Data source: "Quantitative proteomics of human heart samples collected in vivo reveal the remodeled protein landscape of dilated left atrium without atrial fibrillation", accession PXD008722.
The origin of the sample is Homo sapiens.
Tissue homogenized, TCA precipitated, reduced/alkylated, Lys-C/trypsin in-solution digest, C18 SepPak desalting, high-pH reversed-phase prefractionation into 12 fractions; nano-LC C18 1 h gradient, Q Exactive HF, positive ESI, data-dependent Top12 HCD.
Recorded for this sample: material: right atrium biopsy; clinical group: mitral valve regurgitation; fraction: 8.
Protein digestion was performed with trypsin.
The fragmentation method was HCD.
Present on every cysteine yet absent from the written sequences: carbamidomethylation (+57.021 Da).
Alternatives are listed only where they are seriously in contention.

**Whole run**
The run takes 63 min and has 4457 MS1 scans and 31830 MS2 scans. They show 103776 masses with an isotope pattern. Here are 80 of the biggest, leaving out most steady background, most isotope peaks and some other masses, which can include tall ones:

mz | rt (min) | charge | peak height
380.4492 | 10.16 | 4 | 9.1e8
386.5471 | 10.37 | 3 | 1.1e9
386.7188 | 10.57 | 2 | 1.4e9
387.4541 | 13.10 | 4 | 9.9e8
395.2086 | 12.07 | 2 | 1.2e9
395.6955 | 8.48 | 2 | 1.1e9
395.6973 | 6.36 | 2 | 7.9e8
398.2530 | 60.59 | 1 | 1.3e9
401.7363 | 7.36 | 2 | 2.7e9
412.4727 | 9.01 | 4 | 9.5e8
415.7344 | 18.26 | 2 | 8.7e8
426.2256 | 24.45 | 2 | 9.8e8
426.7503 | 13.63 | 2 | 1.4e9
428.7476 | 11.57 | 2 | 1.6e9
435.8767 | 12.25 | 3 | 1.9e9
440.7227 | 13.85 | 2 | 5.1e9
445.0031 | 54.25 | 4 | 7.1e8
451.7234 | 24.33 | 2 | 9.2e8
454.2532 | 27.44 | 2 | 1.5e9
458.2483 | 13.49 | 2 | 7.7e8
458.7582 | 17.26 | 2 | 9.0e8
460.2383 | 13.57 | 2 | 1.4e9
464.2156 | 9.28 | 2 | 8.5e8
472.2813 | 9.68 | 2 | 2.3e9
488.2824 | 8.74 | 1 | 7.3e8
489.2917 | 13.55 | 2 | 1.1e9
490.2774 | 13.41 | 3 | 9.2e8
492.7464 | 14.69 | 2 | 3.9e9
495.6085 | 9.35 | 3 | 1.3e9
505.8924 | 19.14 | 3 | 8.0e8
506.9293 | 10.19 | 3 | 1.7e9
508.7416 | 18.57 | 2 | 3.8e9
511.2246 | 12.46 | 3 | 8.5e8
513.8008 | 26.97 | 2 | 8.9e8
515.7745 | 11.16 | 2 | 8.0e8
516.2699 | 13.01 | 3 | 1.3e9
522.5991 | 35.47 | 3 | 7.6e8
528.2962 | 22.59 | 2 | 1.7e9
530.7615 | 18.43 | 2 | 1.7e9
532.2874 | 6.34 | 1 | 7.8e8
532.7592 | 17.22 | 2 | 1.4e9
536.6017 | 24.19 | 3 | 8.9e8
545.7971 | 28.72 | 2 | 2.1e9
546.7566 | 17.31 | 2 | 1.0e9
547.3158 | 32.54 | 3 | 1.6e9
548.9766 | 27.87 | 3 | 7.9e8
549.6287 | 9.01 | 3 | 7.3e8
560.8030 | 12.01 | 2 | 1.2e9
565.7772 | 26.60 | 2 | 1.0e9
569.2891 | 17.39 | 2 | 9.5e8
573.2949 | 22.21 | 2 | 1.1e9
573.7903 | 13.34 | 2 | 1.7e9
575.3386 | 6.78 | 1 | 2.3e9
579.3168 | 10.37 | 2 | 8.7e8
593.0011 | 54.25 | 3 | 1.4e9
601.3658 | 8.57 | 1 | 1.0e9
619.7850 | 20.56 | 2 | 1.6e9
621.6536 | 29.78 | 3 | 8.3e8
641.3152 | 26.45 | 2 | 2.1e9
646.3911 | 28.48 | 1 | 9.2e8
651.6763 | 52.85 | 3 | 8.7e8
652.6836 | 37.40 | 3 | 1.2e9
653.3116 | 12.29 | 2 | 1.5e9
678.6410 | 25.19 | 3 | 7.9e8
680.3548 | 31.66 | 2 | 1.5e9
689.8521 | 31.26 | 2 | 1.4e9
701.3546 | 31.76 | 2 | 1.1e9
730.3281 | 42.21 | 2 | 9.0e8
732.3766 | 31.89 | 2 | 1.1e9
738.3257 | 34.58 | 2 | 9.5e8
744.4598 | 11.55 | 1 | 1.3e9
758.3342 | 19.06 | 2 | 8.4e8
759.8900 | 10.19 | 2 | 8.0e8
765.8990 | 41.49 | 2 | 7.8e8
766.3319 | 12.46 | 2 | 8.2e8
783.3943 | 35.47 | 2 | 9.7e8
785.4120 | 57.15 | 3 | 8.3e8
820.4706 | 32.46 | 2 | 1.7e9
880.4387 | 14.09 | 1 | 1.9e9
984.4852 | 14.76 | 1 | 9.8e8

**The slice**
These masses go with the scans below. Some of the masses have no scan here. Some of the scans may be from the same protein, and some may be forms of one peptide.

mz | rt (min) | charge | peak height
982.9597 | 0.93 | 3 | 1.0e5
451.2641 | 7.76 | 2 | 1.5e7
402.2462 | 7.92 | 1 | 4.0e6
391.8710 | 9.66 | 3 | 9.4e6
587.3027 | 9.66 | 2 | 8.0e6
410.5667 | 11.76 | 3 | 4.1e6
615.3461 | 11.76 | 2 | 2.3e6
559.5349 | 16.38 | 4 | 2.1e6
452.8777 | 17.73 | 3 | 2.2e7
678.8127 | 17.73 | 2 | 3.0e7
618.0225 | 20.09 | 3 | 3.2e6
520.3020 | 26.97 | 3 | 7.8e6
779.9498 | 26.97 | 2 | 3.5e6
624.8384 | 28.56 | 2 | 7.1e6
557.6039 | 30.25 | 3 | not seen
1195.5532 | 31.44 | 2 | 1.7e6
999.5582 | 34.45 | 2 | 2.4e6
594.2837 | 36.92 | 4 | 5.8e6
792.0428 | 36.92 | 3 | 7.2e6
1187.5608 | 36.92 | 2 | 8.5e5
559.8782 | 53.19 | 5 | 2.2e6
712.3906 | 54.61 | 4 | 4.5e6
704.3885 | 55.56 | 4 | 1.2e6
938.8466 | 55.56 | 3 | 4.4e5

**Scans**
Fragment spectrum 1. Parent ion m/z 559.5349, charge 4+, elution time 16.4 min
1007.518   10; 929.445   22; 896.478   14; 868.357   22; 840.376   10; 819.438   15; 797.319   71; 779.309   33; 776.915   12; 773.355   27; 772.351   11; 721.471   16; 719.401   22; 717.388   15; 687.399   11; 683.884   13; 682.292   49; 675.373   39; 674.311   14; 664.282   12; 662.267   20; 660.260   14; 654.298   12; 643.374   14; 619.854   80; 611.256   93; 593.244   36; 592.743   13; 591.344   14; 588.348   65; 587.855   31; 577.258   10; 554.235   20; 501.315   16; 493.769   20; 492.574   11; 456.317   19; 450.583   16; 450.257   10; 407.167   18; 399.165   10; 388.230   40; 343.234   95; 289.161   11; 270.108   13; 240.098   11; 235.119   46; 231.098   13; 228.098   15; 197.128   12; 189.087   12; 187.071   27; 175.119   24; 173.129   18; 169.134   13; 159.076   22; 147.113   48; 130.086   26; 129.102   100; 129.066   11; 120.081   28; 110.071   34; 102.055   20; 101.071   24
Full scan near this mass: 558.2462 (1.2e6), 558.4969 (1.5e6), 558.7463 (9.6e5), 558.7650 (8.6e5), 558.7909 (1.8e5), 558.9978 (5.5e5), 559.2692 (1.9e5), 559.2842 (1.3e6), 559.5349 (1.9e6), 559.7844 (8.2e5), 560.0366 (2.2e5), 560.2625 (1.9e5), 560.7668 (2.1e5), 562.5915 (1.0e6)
Annotation: 175.119 is y1 +R, 235.119 is b2 +HP, 407.167 is b4 +GD, 554.235 is b5 +F, 611.256 is b6 +G, 682.292 is b7 +A, 797.319 is b8 +D, 399.165 is b8²⁺, 868.357 is b9 +A, 593.244 is b6-H2O, 664.282 is b7-H2O, 779.309 is b8-H2O, 654.298 is a7, 270.108 is int. PGD, 101.071 is Imm-Q, 102.055 is Imm-E, 110.071 is Imm-H, 120.081 is Imm-F
Call: HPGDFGADAQGAMTKALELFR isolated at M+3
Est. probability: 85%
Runners-up: none found

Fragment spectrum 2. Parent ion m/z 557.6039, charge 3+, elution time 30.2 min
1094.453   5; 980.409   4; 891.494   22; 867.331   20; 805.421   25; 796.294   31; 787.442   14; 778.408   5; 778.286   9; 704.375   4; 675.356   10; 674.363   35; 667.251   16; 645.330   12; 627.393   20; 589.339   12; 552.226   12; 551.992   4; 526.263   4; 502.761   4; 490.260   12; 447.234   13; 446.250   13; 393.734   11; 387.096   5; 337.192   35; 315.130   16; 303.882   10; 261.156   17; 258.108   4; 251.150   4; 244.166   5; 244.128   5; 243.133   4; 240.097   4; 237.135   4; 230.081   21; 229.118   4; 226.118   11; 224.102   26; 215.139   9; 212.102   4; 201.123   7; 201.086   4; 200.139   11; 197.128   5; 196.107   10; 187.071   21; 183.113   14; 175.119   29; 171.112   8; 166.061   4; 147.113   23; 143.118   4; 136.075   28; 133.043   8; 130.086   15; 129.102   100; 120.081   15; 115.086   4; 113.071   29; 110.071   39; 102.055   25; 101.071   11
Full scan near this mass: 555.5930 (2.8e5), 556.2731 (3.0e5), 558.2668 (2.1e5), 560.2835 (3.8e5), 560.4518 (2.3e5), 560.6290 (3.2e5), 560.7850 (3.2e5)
Annotation: 147.113 is y1 +K, 261.156 is y2 +N, 552.226 is y4 +CM, 667.251 is y5 +D, 796.294 is y6 +E, 867.331 is y7 +A, 980.409 is y8 +L, 1094.453 is y9 +N, 129.102 is y1-H2O, 130.086 is y1-NH3, 244.128 is y2-NH3, 778.286 is y6-H2O, 446.250 is b4-H2O, 447.234 is b4-NH3, 674.363 is b6-NH3, 337.192 is b6-H2O²⁺, 787.442 is b7-NH3, 393.734 is b7-H2O²⁺, 101.071 is a1, 200.139 is a2, 102.055 is Imm-E, 110.071 is Imm-H, 133.043 is Imm-C(cam)
Call: QVVHLNLAEDCMNK
Est. probability: 99%
Runners-up: none found

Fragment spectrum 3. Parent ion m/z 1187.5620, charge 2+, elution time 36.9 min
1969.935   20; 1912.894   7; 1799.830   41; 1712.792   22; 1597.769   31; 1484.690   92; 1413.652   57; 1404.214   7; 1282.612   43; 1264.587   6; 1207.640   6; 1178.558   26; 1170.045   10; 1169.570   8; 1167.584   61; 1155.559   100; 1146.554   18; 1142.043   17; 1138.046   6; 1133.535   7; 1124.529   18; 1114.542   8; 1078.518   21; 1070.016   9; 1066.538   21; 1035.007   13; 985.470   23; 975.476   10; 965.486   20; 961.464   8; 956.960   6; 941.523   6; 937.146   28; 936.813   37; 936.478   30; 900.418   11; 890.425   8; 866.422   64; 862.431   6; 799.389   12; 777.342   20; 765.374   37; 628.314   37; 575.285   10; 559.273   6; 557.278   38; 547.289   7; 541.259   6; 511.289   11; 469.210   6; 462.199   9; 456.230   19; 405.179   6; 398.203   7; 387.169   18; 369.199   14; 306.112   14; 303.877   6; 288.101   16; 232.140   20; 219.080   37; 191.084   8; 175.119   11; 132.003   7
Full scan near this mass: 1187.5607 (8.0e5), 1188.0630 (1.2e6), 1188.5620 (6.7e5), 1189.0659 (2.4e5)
Annotation: 175.119 is y1 +R, 232.140 is y2 +G, 369.199 is y3 +H, 456.230 is y4 +S, 557.278 is y5 +T, 628.314 is y6 +A, 765.374 is y7 +H, 866.422 is y8 +T, 965.486 is y9 +V, 1066.538 is y10 +T, 1167.584 is y11 +T, 1282.612 is y12 +D, 1413.652 is y13 +M, 1484.690 is y14 +A, 1597.769 is y15 +I, 799.389 is y15²⁺, 1712.792 is y16 +D, 1799.830 is y17 +S, 900.418 is y17²⁺, 956.960 is y18²⁺ +L, 1969.935 is y19 +G, 985.470 is y19²⁺, 1035.007 is y20²⁺ +V, 1078.518 is y21²⁺ +S, 219.080 is b2 +M[Oxidation]A, 306.112 is b3 +S, 405.179 is b4 +V, 462.199 is b5 +G, 575.285 is b6 +L, 777.342 is b8 +SD, 890.425 is b9 +I, 961.464 is b10 +A, 1070.016 is y21-NH3²⁺, 288.101 is b3-H2O, 387.169 is b4-H2O, 398.203 is b5-CH4SO, 511.289 is b6-CH4SO, 191.084 is a2, 547.289 is a6, 862.431 is a9, 1155.559 is precursor-CH4SO²⁺, 1178.558 is precursor-H2O²⁺
Call: M[Oxidation]ASVGLSDIAMDTTVTHATSHGR
Est. probability: 99%
Runners-up: none found

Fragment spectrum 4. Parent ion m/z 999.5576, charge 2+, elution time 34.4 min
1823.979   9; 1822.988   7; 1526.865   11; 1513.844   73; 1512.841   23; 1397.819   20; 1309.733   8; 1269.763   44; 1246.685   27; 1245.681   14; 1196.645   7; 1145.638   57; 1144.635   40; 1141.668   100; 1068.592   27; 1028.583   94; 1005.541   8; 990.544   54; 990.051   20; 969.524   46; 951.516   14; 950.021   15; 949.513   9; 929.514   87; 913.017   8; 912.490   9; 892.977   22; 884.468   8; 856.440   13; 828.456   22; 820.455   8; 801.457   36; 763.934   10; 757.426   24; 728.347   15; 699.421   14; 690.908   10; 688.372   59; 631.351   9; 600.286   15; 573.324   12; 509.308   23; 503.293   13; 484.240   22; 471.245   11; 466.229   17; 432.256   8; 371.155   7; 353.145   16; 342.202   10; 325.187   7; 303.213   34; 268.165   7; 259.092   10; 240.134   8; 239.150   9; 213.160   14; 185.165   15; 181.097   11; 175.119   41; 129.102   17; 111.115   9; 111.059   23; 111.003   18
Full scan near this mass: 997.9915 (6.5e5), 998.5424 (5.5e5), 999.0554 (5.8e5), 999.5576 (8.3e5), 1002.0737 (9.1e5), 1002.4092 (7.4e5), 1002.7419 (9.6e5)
Annotation: 175.119 is y1 +R, 303.213 is y2 +K, 432.256 is y3 +E, 503.293 is y4 +A, 631.351 is y5 +Q, 688.372 is y6 +G, 801.457 is y7 +L, 929.514 is y8 +Q, 1028.583 is y9 +V, 1141.668 is y10 +L, 1269.763 is y11 +K, 1397.819 is y12 +Q, 1526.865 is y13 +E, 763.934 is y13²⁺, 828.456 is y14²⁺ +E, 892.977 is y15²⁺ +E, 949.513 is y16²⁺ +L, 213.160 is b2 +VL, 342.202 is b3 +E, 471.245 is b4 +E, 600.286 is b5 +E, 728.347 is b6 +Q, 856.440 is b7 +K, 969.524 is b8 +L, 1068.592 is b9 +V, 1196.645 is b10 +Q, 1309.733 is b11 +L, 1822.988 is b16, 912.490 is y8-NH3, 884.468 is y15-NH3²⁺, 951.516 is b8-H2O, 185.165 is a2, 990.051 is precursor-H2O²⁺, 990.544 is precursor-NH3²⁺, 259.092 is int. EE, 950.021 is y16²⁺ 13C, 1823.979 is b16 13C
Call: VLEEEQKLVQLGQAEKR isolated at M+1
Est. probability: 99%
Runners-up: none found

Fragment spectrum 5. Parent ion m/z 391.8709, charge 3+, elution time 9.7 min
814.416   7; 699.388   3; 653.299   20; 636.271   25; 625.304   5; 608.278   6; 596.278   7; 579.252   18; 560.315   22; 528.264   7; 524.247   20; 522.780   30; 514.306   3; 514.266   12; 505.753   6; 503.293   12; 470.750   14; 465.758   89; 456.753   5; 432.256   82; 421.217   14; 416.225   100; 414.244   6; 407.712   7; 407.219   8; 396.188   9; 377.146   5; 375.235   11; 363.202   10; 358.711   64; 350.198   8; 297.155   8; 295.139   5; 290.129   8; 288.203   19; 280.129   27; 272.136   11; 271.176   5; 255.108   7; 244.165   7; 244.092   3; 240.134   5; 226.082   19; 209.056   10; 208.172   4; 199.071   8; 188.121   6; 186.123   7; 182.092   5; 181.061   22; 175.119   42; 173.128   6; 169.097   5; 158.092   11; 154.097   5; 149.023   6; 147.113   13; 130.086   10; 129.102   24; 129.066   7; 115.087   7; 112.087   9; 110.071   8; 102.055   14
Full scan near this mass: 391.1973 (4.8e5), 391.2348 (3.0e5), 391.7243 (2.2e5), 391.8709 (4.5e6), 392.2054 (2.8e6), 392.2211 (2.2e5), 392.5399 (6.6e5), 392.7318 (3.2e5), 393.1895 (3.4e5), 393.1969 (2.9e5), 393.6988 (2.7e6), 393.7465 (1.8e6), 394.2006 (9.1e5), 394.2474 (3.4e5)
Annotation: 175.119 is y1 +R, 288.203 is y2 +I, 375.235 is y3 +S, 188.121 is y3²⁺, 432.256 is y4 +G, 503.293 is y5 +A, 560.315 is y6 +G, 358.711 is y7²⁺ +R, 416.225 is y8²⁺ +D, 465.758 is y9²⁺ +V, 522.780 is y10²⁺ +N, 244.092 is b2 +EN, 158.092 is y1-NH3, 271.176 is y2-NH3, 414.244 is y4-H2O, 699.388 is y7-NH3, 350.198 is y7-NH3²⁺, 814.416 is y8-NH3, 407.219 is y8-H2O²⁺, 407.712 is y8-NH3²⁺, 456.753 is y9-H2O²⁺, 514.266 is y10-NH3²⁺, 226.082 is b2-H2O, 596.278 is b5-H2O, 653.299 is b6-H2O, 102.055 is a1, 129.066 is int. GA, 272.136 is int. DR, 112.087 is Imm-R-NH3
Call: ENVDRGAGSIR
Est. probability: 99%
Runners-up: none found

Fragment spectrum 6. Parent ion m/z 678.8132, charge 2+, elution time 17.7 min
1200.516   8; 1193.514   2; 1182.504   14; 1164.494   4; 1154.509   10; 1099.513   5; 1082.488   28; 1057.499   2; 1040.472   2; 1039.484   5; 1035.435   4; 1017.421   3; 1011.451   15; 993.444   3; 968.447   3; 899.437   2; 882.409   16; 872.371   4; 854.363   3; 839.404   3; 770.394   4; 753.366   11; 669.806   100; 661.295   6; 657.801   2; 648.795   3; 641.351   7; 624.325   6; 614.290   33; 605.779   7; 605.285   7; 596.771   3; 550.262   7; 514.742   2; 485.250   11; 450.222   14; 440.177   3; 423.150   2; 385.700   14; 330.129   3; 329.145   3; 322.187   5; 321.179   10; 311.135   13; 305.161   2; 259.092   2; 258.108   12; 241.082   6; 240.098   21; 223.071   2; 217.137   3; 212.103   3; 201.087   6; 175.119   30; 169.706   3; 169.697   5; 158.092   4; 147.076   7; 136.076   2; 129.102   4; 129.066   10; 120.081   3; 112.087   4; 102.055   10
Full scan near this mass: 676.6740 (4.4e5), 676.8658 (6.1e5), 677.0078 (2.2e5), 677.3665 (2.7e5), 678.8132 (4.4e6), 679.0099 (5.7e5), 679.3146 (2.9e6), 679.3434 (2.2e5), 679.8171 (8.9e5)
Annotation: 175.119 is y1 +R, 322.187 is y2 +F, 485.250 is y3 +Y, 641.351 is y4 +R, 770.394 is y5 +E, 385.700 is y5²⁺, 899.437 is y6 +E, 450.222 is y6²⁺, 514.742 is y7²⁺ +E, 1099.513 is y8 +A, 550.262 is y8²⁺, 614.290 is y9²⁺ +Q, 258.108 is b2 +EQ, 329.145 is b3 +A, 872.371 is b7, 1035.435 is b8 +Y, 1182.504 is b9 +F, 158.092 is y1-NH3, 305.161 is y2-NH3, 624.325 is y4-NH3, 753.366 is y5-NH3, 882.409 is y6-NH3, 1011.451 is y7-NH3, 1082.488 is y8-NH3, 605.285 is y9-H2O²⁺, 605.779 is y9-NH3²⁺, 240.098 is b2-H2O, 241.082 is b2-NH3, 311.135 is b3-H2O, 440.177 is b4-H2O, 854.363 is b7-H2O, 1017.421 is b8-H2O, 1164.494 is b9-H2O, 102.055 is a1, 1154.509 is a9, 669.806 is precursor-H2O²⁺, 201.087 is int. AE, 259.092 is int. EE, 330.129 is int. AEE, 112.087 is Imm-R-NH3, 120.081 is Imm-F, 136.076 is Imm-Y
Call: EQAEEERYFR
Est. probability: 99%
Runners-up: none found

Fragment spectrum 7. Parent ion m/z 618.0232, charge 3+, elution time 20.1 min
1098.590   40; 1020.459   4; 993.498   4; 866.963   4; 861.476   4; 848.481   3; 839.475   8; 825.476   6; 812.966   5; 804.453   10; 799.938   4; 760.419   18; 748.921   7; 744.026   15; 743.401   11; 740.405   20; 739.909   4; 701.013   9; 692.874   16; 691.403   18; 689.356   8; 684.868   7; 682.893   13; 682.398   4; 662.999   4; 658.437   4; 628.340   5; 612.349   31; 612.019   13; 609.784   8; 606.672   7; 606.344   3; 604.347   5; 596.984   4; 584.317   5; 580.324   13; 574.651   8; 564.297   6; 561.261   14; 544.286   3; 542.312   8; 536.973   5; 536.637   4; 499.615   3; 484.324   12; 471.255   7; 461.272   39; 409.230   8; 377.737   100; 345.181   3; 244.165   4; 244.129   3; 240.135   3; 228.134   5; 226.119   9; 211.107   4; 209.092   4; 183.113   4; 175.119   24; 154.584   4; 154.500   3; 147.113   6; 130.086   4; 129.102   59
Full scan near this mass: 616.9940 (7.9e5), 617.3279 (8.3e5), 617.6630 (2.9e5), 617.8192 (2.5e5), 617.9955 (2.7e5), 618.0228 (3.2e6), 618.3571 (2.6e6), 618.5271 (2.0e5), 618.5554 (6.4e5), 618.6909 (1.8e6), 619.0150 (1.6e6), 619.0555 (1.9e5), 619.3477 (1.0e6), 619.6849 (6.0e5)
Annotation: 175.119 is y1 +R, 484.324 is y4 +PVL, 377.737 is y7²⁺ +GGR, 691.403 is y13²⁺, 748.921 is y14²⁺ +D, 499.615 is y14³⁺, 812.966 is y15²⁺ +K, 542.312 is y15³⁺, 580.324 is y16³⁺ +N, 228.134 is b2 +LN, 471.255 is b4 +KD, 1098.590 is b10, 684.868 is b13²⁺ +GGR, 839.475 is b16²⁺ +PVL, 682.398 is y13-H2O²⁺, 682.893 is y13-NH3²⁺, 739.909 is y14-H2O²⁺, 740.405 is y14-NH3²⁺, 804.453 is y15-NH3²⁺, 861.476 is y16-NH3²⁺, 211.107 is b2-NH3, 612.019 is precursor-H2O³⁺, 612.349 is precursor-NH3³⁺, 244.129 is int. KD
Call: LNKDGSLRVN[Deamidated]GGRPVLR
Est. probability: 40%
Runners-up: none found

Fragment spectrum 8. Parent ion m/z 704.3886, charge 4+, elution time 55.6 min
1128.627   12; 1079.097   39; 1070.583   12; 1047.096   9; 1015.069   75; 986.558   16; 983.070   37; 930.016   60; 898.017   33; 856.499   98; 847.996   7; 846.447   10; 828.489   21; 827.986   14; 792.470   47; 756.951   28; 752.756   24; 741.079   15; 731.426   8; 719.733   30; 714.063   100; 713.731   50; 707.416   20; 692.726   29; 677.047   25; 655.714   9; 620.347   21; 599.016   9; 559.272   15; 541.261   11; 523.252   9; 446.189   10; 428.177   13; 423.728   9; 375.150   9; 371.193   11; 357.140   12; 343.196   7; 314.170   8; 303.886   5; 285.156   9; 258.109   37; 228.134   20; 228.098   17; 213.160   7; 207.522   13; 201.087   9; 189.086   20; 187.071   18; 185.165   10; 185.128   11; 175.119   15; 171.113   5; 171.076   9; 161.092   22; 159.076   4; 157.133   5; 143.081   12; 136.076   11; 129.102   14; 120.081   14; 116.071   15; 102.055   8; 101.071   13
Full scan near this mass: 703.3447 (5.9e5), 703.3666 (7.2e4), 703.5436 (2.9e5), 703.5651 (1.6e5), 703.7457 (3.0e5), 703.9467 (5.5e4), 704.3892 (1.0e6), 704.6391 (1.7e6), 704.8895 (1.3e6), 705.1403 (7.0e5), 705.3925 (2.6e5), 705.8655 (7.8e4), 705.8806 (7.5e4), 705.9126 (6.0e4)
Annotation: 175.119 is y1 +R, 707.416 is y12²⁺, 756.951 is y13²⁺ +V, 792.470 is y14²⁺ +A, 827.986 is y15²⁺ +A, 856.499 is y16²⁺ +G, 930.016 is y17²⁺ +M[Oxidation], 620.347 is y17³⁺, 986.558 is y18²⁺ +L, 1015.069 is y19²⁺ +G, 677.047 is y19³⁺, 1079.097 is y20²⁺ +Q, 719.733 is y20³⁺, 1128.627 is y21²⁺ +V, 752.756 is y21³⁺, 189.086 is b2 +ST, 375.150 is b4 +GE, 446.189 is b5 +A, 559.272 is b6 +L, 898.017 is y17-CH4SO²⁺, 983.070 is y19-CH4SO²⁺, 1047.096 is y20-CH4SO²⁺, 1070.583 is y20-NH3²⁺, 171.076 is b2-H2O, 228.098 is b3-H2O, 357.140 is b4-H2O, 428.177 is b5-H2O, 541.261 is b6-H2O, 161.092 is a2, 143.081 is int. AA, 157.133 is int. AL-CO, 159.076 is int. TG, 171.113 is int. GL, 185.128 is int. AL, 185.165 is int. LV-CO, 187.071 is int. GE, 201.087 is int. EA, 213.160 is int. LV, 228.134 is int. VQ, 258.109 is int. GEA, 285.156 is int. VQG, 314.170 is int. EAL, 343.196 is int. AAVT, 371.193 is int. GEAL, 101.071 is Imm-Q, 102.055 is Imm-E, 828.489 is y15²⁺ 13C
Call: STGEALVQGLM[Oxidation]GAAVTLKNLTGLNQRR
Est. probability: 99%
Runners-up: none found

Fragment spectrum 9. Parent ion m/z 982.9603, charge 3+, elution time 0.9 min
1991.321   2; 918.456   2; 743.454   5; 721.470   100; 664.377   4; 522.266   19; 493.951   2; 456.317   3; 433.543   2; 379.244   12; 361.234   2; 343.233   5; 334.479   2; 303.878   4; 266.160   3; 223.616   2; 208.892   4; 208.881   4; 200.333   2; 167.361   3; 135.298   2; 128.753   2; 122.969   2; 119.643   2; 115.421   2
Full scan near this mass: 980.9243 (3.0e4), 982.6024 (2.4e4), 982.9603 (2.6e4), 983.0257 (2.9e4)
Annotation: no assignments
Call: unidentified

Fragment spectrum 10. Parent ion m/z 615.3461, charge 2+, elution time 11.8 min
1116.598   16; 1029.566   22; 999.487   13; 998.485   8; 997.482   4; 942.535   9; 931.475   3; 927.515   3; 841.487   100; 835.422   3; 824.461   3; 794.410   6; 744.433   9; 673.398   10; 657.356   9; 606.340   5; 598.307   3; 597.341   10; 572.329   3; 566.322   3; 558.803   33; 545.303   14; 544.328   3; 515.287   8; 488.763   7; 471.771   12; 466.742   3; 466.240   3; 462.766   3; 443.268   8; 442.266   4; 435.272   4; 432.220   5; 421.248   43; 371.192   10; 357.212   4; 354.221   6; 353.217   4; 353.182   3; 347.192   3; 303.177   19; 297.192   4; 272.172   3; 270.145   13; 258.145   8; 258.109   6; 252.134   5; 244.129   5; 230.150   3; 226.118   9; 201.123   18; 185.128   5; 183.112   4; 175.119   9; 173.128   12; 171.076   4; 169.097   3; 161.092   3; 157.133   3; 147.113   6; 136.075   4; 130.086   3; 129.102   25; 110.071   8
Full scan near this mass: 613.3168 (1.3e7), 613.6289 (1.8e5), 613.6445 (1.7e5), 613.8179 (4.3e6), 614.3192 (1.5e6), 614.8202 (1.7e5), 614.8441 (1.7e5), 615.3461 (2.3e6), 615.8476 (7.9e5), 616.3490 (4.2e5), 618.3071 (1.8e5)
Annotation: 175.119 is y1 +R, 303.177 is y2 +Q, 432.220 is y3 +E, 545.303 is y4 +L, 673.398 is y5 +K, 744.433 is y6 +A, 841.487 is y7 +P, 421.248 is y7²⁺, 942.535 is y8 +T, 471.771 is y8²⁺, 1029.566 is y9 +S, 515.287 is y9²⁺, 1116.598 is y10 +S, 558.803 is y10²⁺, 201.123 is b2 +IS, 927.515 is b9, 824.461 is y7-NH3, 462.766 is y8-H2O²⁺, 183.112 is b2-H2O, 270.145 is b3-H2O, 371.192 is b4-H2O, 173.128 is a2, 606.340 is precursor-H2O²⁺, 169.097 is int. PA, 258.109 is int. EQ, 297.192 is int. PAK, 442.266 is int. AKLE
Call: ISSTPAKLEQR
Est. probability: 99%
Runners-up: none found

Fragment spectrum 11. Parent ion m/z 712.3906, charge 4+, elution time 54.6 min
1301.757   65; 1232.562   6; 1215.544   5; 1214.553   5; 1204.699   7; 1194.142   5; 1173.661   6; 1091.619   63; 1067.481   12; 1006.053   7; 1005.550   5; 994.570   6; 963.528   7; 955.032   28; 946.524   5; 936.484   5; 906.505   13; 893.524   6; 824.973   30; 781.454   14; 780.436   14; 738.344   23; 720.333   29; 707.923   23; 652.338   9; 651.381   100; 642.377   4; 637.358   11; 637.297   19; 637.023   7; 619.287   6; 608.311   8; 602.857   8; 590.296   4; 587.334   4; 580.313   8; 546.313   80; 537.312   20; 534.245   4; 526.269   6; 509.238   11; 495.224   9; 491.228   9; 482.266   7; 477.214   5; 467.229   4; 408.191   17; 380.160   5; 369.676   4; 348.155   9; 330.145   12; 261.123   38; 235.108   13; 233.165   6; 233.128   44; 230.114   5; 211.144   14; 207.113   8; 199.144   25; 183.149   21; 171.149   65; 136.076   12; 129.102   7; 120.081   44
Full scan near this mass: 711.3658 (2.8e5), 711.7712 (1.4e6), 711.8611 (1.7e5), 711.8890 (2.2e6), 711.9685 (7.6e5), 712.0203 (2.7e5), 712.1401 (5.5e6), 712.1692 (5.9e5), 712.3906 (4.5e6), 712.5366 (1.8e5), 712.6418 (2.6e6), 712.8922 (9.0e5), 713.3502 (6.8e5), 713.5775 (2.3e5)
Annotation: 537.312 is y4, 652.338 is y5 +D, 780.436 is y6 +K, 893.524 is y7 +I, 994.570 is y8 +T, 1091.619 is y9 +P, 546.313 is y9²⁺, 1204.699 is y10 +L, 602.857 is y10²⁺, 1301.757 is y11 +P, 651.381 is y11²⁺, 707.923 is y12²⁺ +L, 781.454 is y13²⁺ +F, 824.973 is y14²⁺ +S, 906.505 is y15²⁺ +Y, 955.032 is y16²⁺ +P, 637.023 is y16³⁺, 1005.550 is y17²⁺ +T, 199.144 is b2 +VV, 936.484 is b8, 129.102 is y1-H2O, 642.377 is y11-H2O²⁺, 946.524 is y16-NH3²⁺, 171.149 is a2, 183.149 is int. LP-CO, 207.113 is int. SF-CO, 211.144 is int. LP, 230.114 is int. TQ, 233.128 is int. PY-CO, 235.108 is int. SF, 261.123 is int. PY, 330.145 is int. PYS-H2O, 348.155 is int. PYS, 408.191 is int. PYF, 495.224 is int. PYSF, 509.238 is int. PYFT, 608.311 is int. PYSFL, 637.297 is int. PYFTQ, 738.344 is int. PYFTQT, 120.081 is Imm-F, 136.076 is Imm-Y, 637.358 is y16³⁺ 13C, 1006.053 is y17²⁺ 13C
Call: VVPYFTQTPYSFLPLPTIKDAYRK isolated at M+2
Est. probability: 99%
Runners-up: none found

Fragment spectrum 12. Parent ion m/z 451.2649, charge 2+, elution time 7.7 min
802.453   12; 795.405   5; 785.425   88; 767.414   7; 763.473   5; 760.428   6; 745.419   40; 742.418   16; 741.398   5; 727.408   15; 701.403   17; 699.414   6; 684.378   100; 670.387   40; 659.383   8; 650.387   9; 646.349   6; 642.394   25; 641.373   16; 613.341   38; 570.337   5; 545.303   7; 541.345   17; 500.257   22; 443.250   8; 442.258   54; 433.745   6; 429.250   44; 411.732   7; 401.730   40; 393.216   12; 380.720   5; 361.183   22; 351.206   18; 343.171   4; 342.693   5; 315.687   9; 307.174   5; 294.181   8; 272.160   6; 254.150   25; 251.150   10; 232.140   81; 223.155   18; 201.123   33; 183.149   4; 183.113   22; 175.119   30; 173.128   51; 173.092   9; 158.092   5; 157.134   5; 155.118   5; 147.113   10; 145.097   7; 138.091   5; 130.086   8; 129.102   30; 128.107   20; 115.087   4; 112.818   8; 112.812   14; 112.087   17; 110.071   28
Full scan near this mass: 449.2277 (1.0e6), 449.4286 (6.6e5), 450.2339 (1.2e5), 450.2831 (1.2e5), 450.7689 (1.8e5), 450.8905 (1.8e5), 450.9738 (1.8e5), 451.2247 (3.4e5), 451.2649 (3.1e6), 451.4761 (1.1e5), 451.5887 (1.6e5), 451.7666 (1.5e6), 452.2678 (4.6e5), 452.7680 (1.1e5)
Annotation: 175.119 is y1 +R, 232.140 is y2 +G, 361.183 is y3 +E, 315.687 is y5²⁺ +LR, 701.403 is y6 +A, 351.206 is y6²⁺, 802.453 is y7 +T, 401.730 is y7²⁺, 201.123 is b2 +VT, 272.160 is b3 +A, 541.345 is b5 +LR, 670.387 is b6 +E, 727.408 is b7 +G, 158.092 is y1-NH3, 343.171 is y3-H2O, 500.257 is y4-NH3, 613.341 is y5-NH3, 307.174 is y5-NH3²⁺, 684.378 is y6-NH3, 342.693 is y6-NH3²⁺, 785.425 is y7-NH3, 393.216 is y7-NH3²⁺, 183.113 is b2-H2O, 254.150 is b3-H2O, 173.128 is a2, 642.394 is a6, 699.414 is a7, 442.258 is precursor-H2O²⁺, 145.097 is int. TA-CO, 173.092 is int. TA, 112.087 is Imm-R-NH3
Call: VTALREGR
Est. probability: 99%
Runners-up: none found

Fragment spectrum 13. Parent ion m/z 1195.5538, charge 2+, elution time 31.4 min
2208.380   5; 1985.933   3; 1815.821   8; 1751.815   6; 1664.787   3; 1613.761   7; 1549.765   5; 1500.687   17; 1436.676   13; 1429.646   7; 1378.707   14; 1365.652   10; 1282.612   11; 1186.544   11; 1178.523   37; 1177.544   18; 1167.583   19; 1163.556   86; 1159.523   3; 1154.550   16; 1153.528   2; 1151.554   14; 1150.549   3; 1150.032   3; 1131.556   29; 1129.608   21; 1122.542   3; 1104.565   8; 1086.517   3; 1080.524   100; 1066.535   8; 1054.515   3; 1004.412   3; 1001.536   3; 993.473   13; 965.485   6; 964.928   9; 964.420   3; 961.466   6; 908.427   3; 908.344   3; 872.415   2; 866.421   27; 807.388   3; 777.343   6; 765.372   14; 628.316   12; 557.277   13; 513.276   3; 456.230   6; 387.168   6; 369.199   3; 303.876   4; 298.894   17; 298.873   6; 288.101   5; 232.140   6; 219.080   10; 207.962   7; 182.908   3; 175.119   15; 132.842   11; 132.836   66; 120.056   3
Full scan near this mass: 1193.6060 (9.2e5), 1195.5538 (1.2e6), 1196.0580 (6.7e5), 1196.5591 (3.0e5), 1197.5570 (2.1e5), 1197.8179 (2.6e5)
Relative to scan 3, this peptide measures about 15.98 Da heavier. Recurring here: that scan's y5, y6, y7, y8, y9, y10, y11 and y12. Shifted by that mass, divided by the ion's charge: that scan's y13 to 1429.646, y14 to 1500.687, y15 to 1613.761, y15²⁺ to 807.388, y17 to 1815.821.
Annotation: 175.119 is y1 +R, 232.140 is y2 +G, 369.199 is y3 +H, 456.230 is y4 +S, 557.277 is y5 +T, 628.316 is y6 +A, 765.372 is y7 +H, 866.421 is y8 +T, 965.485 is y9 +V, 1066.535 is y10 +T, 1167.583 is y11 +T, 1282.612 is y12 +D, 1429.646 is y13 +M[Oxidation], 1500.687 is y14 +A, 1613.761 is y15 +I, 807.388 is y15²⁺, 1815.821 is y17 +SD, 908.427 is y17²⁺, 1985.933 is y19 +GL, 993.473 is y19²⁺, 1086.517 is y21²⁺ +SV, 219.080 is b2 +M[Oxidation]A, 777.343 is b8, 961.466 is b10 +IA, 1150.549 is y11-NH3, 1365.652 is y13-CH4SO, 1436.676 is y14-CH4SO, 1549.765 is y15-CH4SO, 1664.787 is y16-CH4SO, 1054.515 is y21-CH4SO²⁺, 288.101 is b3-H2O, 387.168 is b4-H2O, 872.415 is b9-H2O, 1159.523 is b12-CH4SO, 1163.556 is precursor-CH4SO²⁺, 1186.544 is precursor-H2O²⁺
Call: M[Oxidation]ASVGLSDIAM[Oxidation]DTTVTHATSHGR
Est. probability: 99%
Runners-up: none found

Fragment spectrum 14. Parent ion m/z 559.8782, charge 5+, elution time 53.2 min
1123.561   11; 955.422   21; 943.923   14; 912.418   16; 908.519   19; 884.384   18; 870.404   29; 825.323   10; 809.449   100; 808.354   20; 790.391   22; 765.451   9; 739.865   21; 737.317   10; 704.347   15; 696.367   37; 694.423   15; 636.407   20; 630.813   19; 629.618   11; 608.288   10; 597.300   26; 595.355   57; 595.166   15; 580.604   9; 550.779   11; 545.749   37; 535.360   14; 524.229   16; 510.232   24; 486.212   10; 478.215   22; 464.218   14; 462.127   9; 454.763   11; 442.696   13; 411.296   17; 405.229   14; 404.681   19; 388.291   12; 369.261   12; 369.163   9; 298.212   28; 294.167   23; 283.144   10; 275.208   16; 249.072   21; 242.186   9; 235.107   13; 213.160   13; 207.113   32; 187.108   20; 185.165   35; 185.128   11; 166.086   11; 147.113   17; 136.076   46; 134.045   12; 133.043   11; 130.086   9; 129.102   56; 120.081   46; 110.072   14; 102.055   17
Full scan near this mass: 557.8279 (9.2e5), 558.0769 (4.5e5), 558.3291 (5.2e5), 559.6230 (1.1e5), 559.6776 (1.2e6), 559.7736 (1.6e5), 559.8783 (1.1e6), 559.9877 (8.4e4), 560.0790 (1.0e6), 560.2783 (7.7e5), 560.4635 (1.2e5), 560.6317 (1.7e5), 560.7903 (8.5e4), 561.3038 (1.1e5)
Annotation: no assignments
Call: no reliable match

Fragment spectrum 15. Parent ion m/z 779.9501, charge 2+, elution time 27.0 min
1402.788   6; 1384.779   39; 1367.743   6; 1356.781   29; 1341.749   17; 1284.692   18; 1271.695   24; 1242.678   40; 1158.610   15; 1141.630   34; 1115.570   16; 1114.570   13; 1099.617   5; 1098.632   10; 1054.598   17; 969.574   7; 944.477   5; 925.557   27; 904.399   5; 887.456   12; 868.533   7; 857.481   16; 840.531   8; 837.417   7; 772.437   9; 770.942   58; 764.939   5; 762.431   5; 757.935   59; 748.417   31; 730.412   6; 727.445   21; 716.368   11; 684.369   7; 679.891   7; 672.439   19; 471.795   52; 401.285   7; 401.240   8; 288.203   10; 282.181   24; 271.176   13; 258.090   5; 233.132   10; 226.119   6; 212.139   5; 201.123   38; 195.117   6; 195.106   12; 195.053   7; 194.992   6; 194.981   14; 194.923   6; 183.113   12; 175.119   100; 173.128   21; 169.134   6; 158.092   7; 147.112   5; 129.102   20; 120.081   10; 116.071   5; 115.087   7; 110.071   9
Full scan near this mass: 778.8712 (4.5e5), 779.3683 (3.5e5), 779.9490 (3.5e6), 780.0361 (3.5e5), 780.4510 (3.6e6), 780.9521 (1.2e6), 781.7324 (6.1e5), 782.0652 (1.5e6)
Annotation: 175.119 is y1 +R, 288.203 is y2 +I, 401.285 is y3 +I, 672.439 is y6 +GTL, 471.795 is y9²⁺ +GGR, 679.891 is y13²⁺, 730.412 is y14²⁺ +T, 201.123 is b2 +VT, 401.240 is b4 +VT, 887.456 is b9, 944.477 is b10 +G, 1158.610 is b12 +TL, 1271.695 is b13 +I, 1384.779 is b14 +I, 158.092 is y1-NH3, 271.176 is y2-NH3, 868.533 is y8-NH3, 925.557 is y9-NH3, 1054.598 is y10-NH3, 1141.630 is y11-NH3, 1242.678 is y12-NH3, 1341.749 is y13-NH3, 183.113 is b2-H2O, 282.181 is b3-H2O, 1367.743 is b14-NH3, 173.128 is a2, 1356.781 is a14, 770.942 is precursor-H2O²⁺
Call: VTVTSEGGRGTLIIR
Est. probability: 99%
Runners-up: none found

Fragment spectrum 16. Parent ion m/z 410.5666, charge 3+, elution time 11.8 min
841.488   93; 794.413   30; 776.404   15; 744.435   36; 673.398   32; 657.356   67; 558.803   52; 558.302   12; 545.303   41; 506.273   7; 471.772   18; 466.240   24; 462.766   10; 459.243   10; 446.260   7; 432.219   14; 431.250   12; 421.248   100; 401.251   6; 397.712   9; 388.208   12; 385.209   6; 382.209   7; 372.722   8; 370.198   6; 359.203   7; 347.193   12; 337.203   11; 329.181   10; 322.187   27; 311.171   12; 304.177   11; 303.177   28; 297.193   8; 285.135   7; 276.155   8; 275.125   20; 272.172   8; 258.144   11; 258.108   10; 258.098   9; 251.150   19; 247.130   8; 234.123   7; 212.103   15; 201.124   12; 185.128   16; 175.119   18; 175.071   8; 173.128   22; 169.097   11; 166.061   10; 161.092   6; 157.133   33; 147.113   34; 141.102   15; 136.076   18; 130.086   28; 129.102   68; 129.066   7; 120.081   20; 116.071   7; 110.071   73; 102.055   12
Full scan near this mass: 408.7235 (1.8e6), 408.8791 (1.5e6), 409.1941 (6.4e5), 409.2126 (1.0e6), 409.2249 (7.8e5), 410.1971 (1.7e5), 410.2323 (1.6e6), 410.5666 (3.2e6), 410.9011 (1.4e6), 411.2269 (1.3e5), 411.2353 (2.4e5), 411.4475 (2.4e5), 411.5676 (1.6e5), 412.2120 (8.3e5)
The same neutral mass as scan 10, in a different charge state and at about the same time. Shared peaks include scan 10's y3, y4, y5, y6, y7, y7²⁺, y8²⁺ and y10²⁺.
Annotation: 175.119 is y1 +R, 303.177 is y2 +Q, 432.219 is y3 +E, 545.303 is y4 +L, 673.398 is y5 +K, 337.203 is y5²⁺, 744.435 is y6 +A, 372.722 is y6²⁺, 841.488 is y7 +P, 421.248 is y7²⁺, 471.772 is y8²⁺ +T, 558.803 is y10²⁺ +SS, 201.124 is b2 +IS, 462.766 is y8-H2O²⁺, 173.128 is a2, 297.193 is int. PAK, 102.055 is Imm-E
Call: ISSTPAKLEQR
Est. probability: 99%
Runners-up: none found

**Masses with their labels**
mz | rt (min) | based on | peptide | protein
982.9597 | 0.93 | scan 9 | not assigned | -
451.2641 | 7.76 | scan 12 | VTALREGR | HSPG2
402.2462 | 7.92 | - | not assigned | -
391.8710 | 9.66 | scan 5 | ENVDRGAGSIR | ATP5IF1
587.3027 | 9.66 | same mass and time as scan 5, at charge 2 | ENVDRGAGSIR | ATP5IF1
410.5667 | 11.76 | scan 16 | ISSTPAKLEQR | HSPG2
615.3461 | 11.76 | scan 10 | ISSTPAKLEQR | HSPG2
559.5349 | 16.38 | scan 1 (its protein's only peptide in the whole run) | HPGDFGADAQGAMTKALELFR isolated at M+3 | MB of Equus caballus, a contaminant (rests on one peptide)
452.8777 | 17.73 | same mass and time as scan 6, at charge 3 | EQAEEERYFR | ATP5IF1
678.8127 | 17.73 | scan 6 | EQAEEERYFR | ATP5IF1
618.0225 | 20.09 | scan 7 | LNKDGSLRVN[Deamidated]GGRPVLR (only a guess) | HSPG2, if the peptide is right
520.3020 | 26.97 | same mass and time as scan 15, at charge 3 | VTVTSEGGRGTLIIR | HSPG2
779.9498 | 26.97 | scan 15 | VTVTSEGGRGTLIIR | HSPG2
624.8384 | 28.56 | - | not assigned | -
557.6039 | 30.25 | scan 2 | QVVHLNLAEDCMNK | STXBP3
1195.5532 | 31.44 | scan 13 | M[Oxidation]ASVGLSDIAM[Oxidation]DTTVTHATSHGR | HSPG2
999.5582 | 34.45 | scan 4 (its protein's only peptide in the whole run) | VLEEEQKLVQLGQAEKR isolated at M+1 | COQ9 (rests on one peptide)
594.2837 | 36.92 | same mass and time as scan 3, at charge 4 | M[Oxidation]ASVGLSDIAMDTTVTHATSHGR | HSPG2
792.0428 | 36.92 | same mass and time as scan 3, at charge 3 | M[Oxidation]ASVGLSDIAMDTTVTHATSHGR | HSPG2
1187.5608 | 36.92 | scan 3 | M[Oxidation]ASVGLSDIAMDTTVTHATSHGR | HSPG2
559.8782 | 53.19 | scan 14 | not assigned | -
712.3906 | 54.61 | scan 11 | VVPYFTQTPYSFLPLPTIKDAYRK isolated at M+2 | HSPG2
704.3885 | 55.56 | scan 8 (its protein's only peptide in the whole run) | STGEALVQGLM[Oxidation]GAAVTLKNLTGLNQRR | COQ9 (rests on one peptide)
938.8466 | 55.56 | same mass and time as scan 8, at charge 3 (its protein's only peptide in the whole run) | STGEALVQGLM[Oxidation]GAAVTLKNLTGLNQRR | COQ9 (rests on one peptide)

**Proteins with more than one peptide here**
- Scans 3, 10, 11, 12, 13, 15 and 16: 5 peptides of Basement membrane-specific heparan sulfate proteoglycan core protein (HSPG2, P98160). These scans cover residues 453-467, 702-724, 3149-3159, 3662-3685 and 4296-4303 of its 4391 residues. Scan 7 may belong here too.
- Scans 4 and 8: 2 peptides of Ubiquinone biosynthesis protein COQ9, mitochondrial (COQ9, O75208). These scans cover residues 160-176 and 292-318 of its 318 residues.
- Scans 5 and 6: 2 peptides of ATPase inhibitor, mitochondrial (ATP5IF1, Q9UII2). These scans cover residues 31-41 and 51-60 of its 106 residues.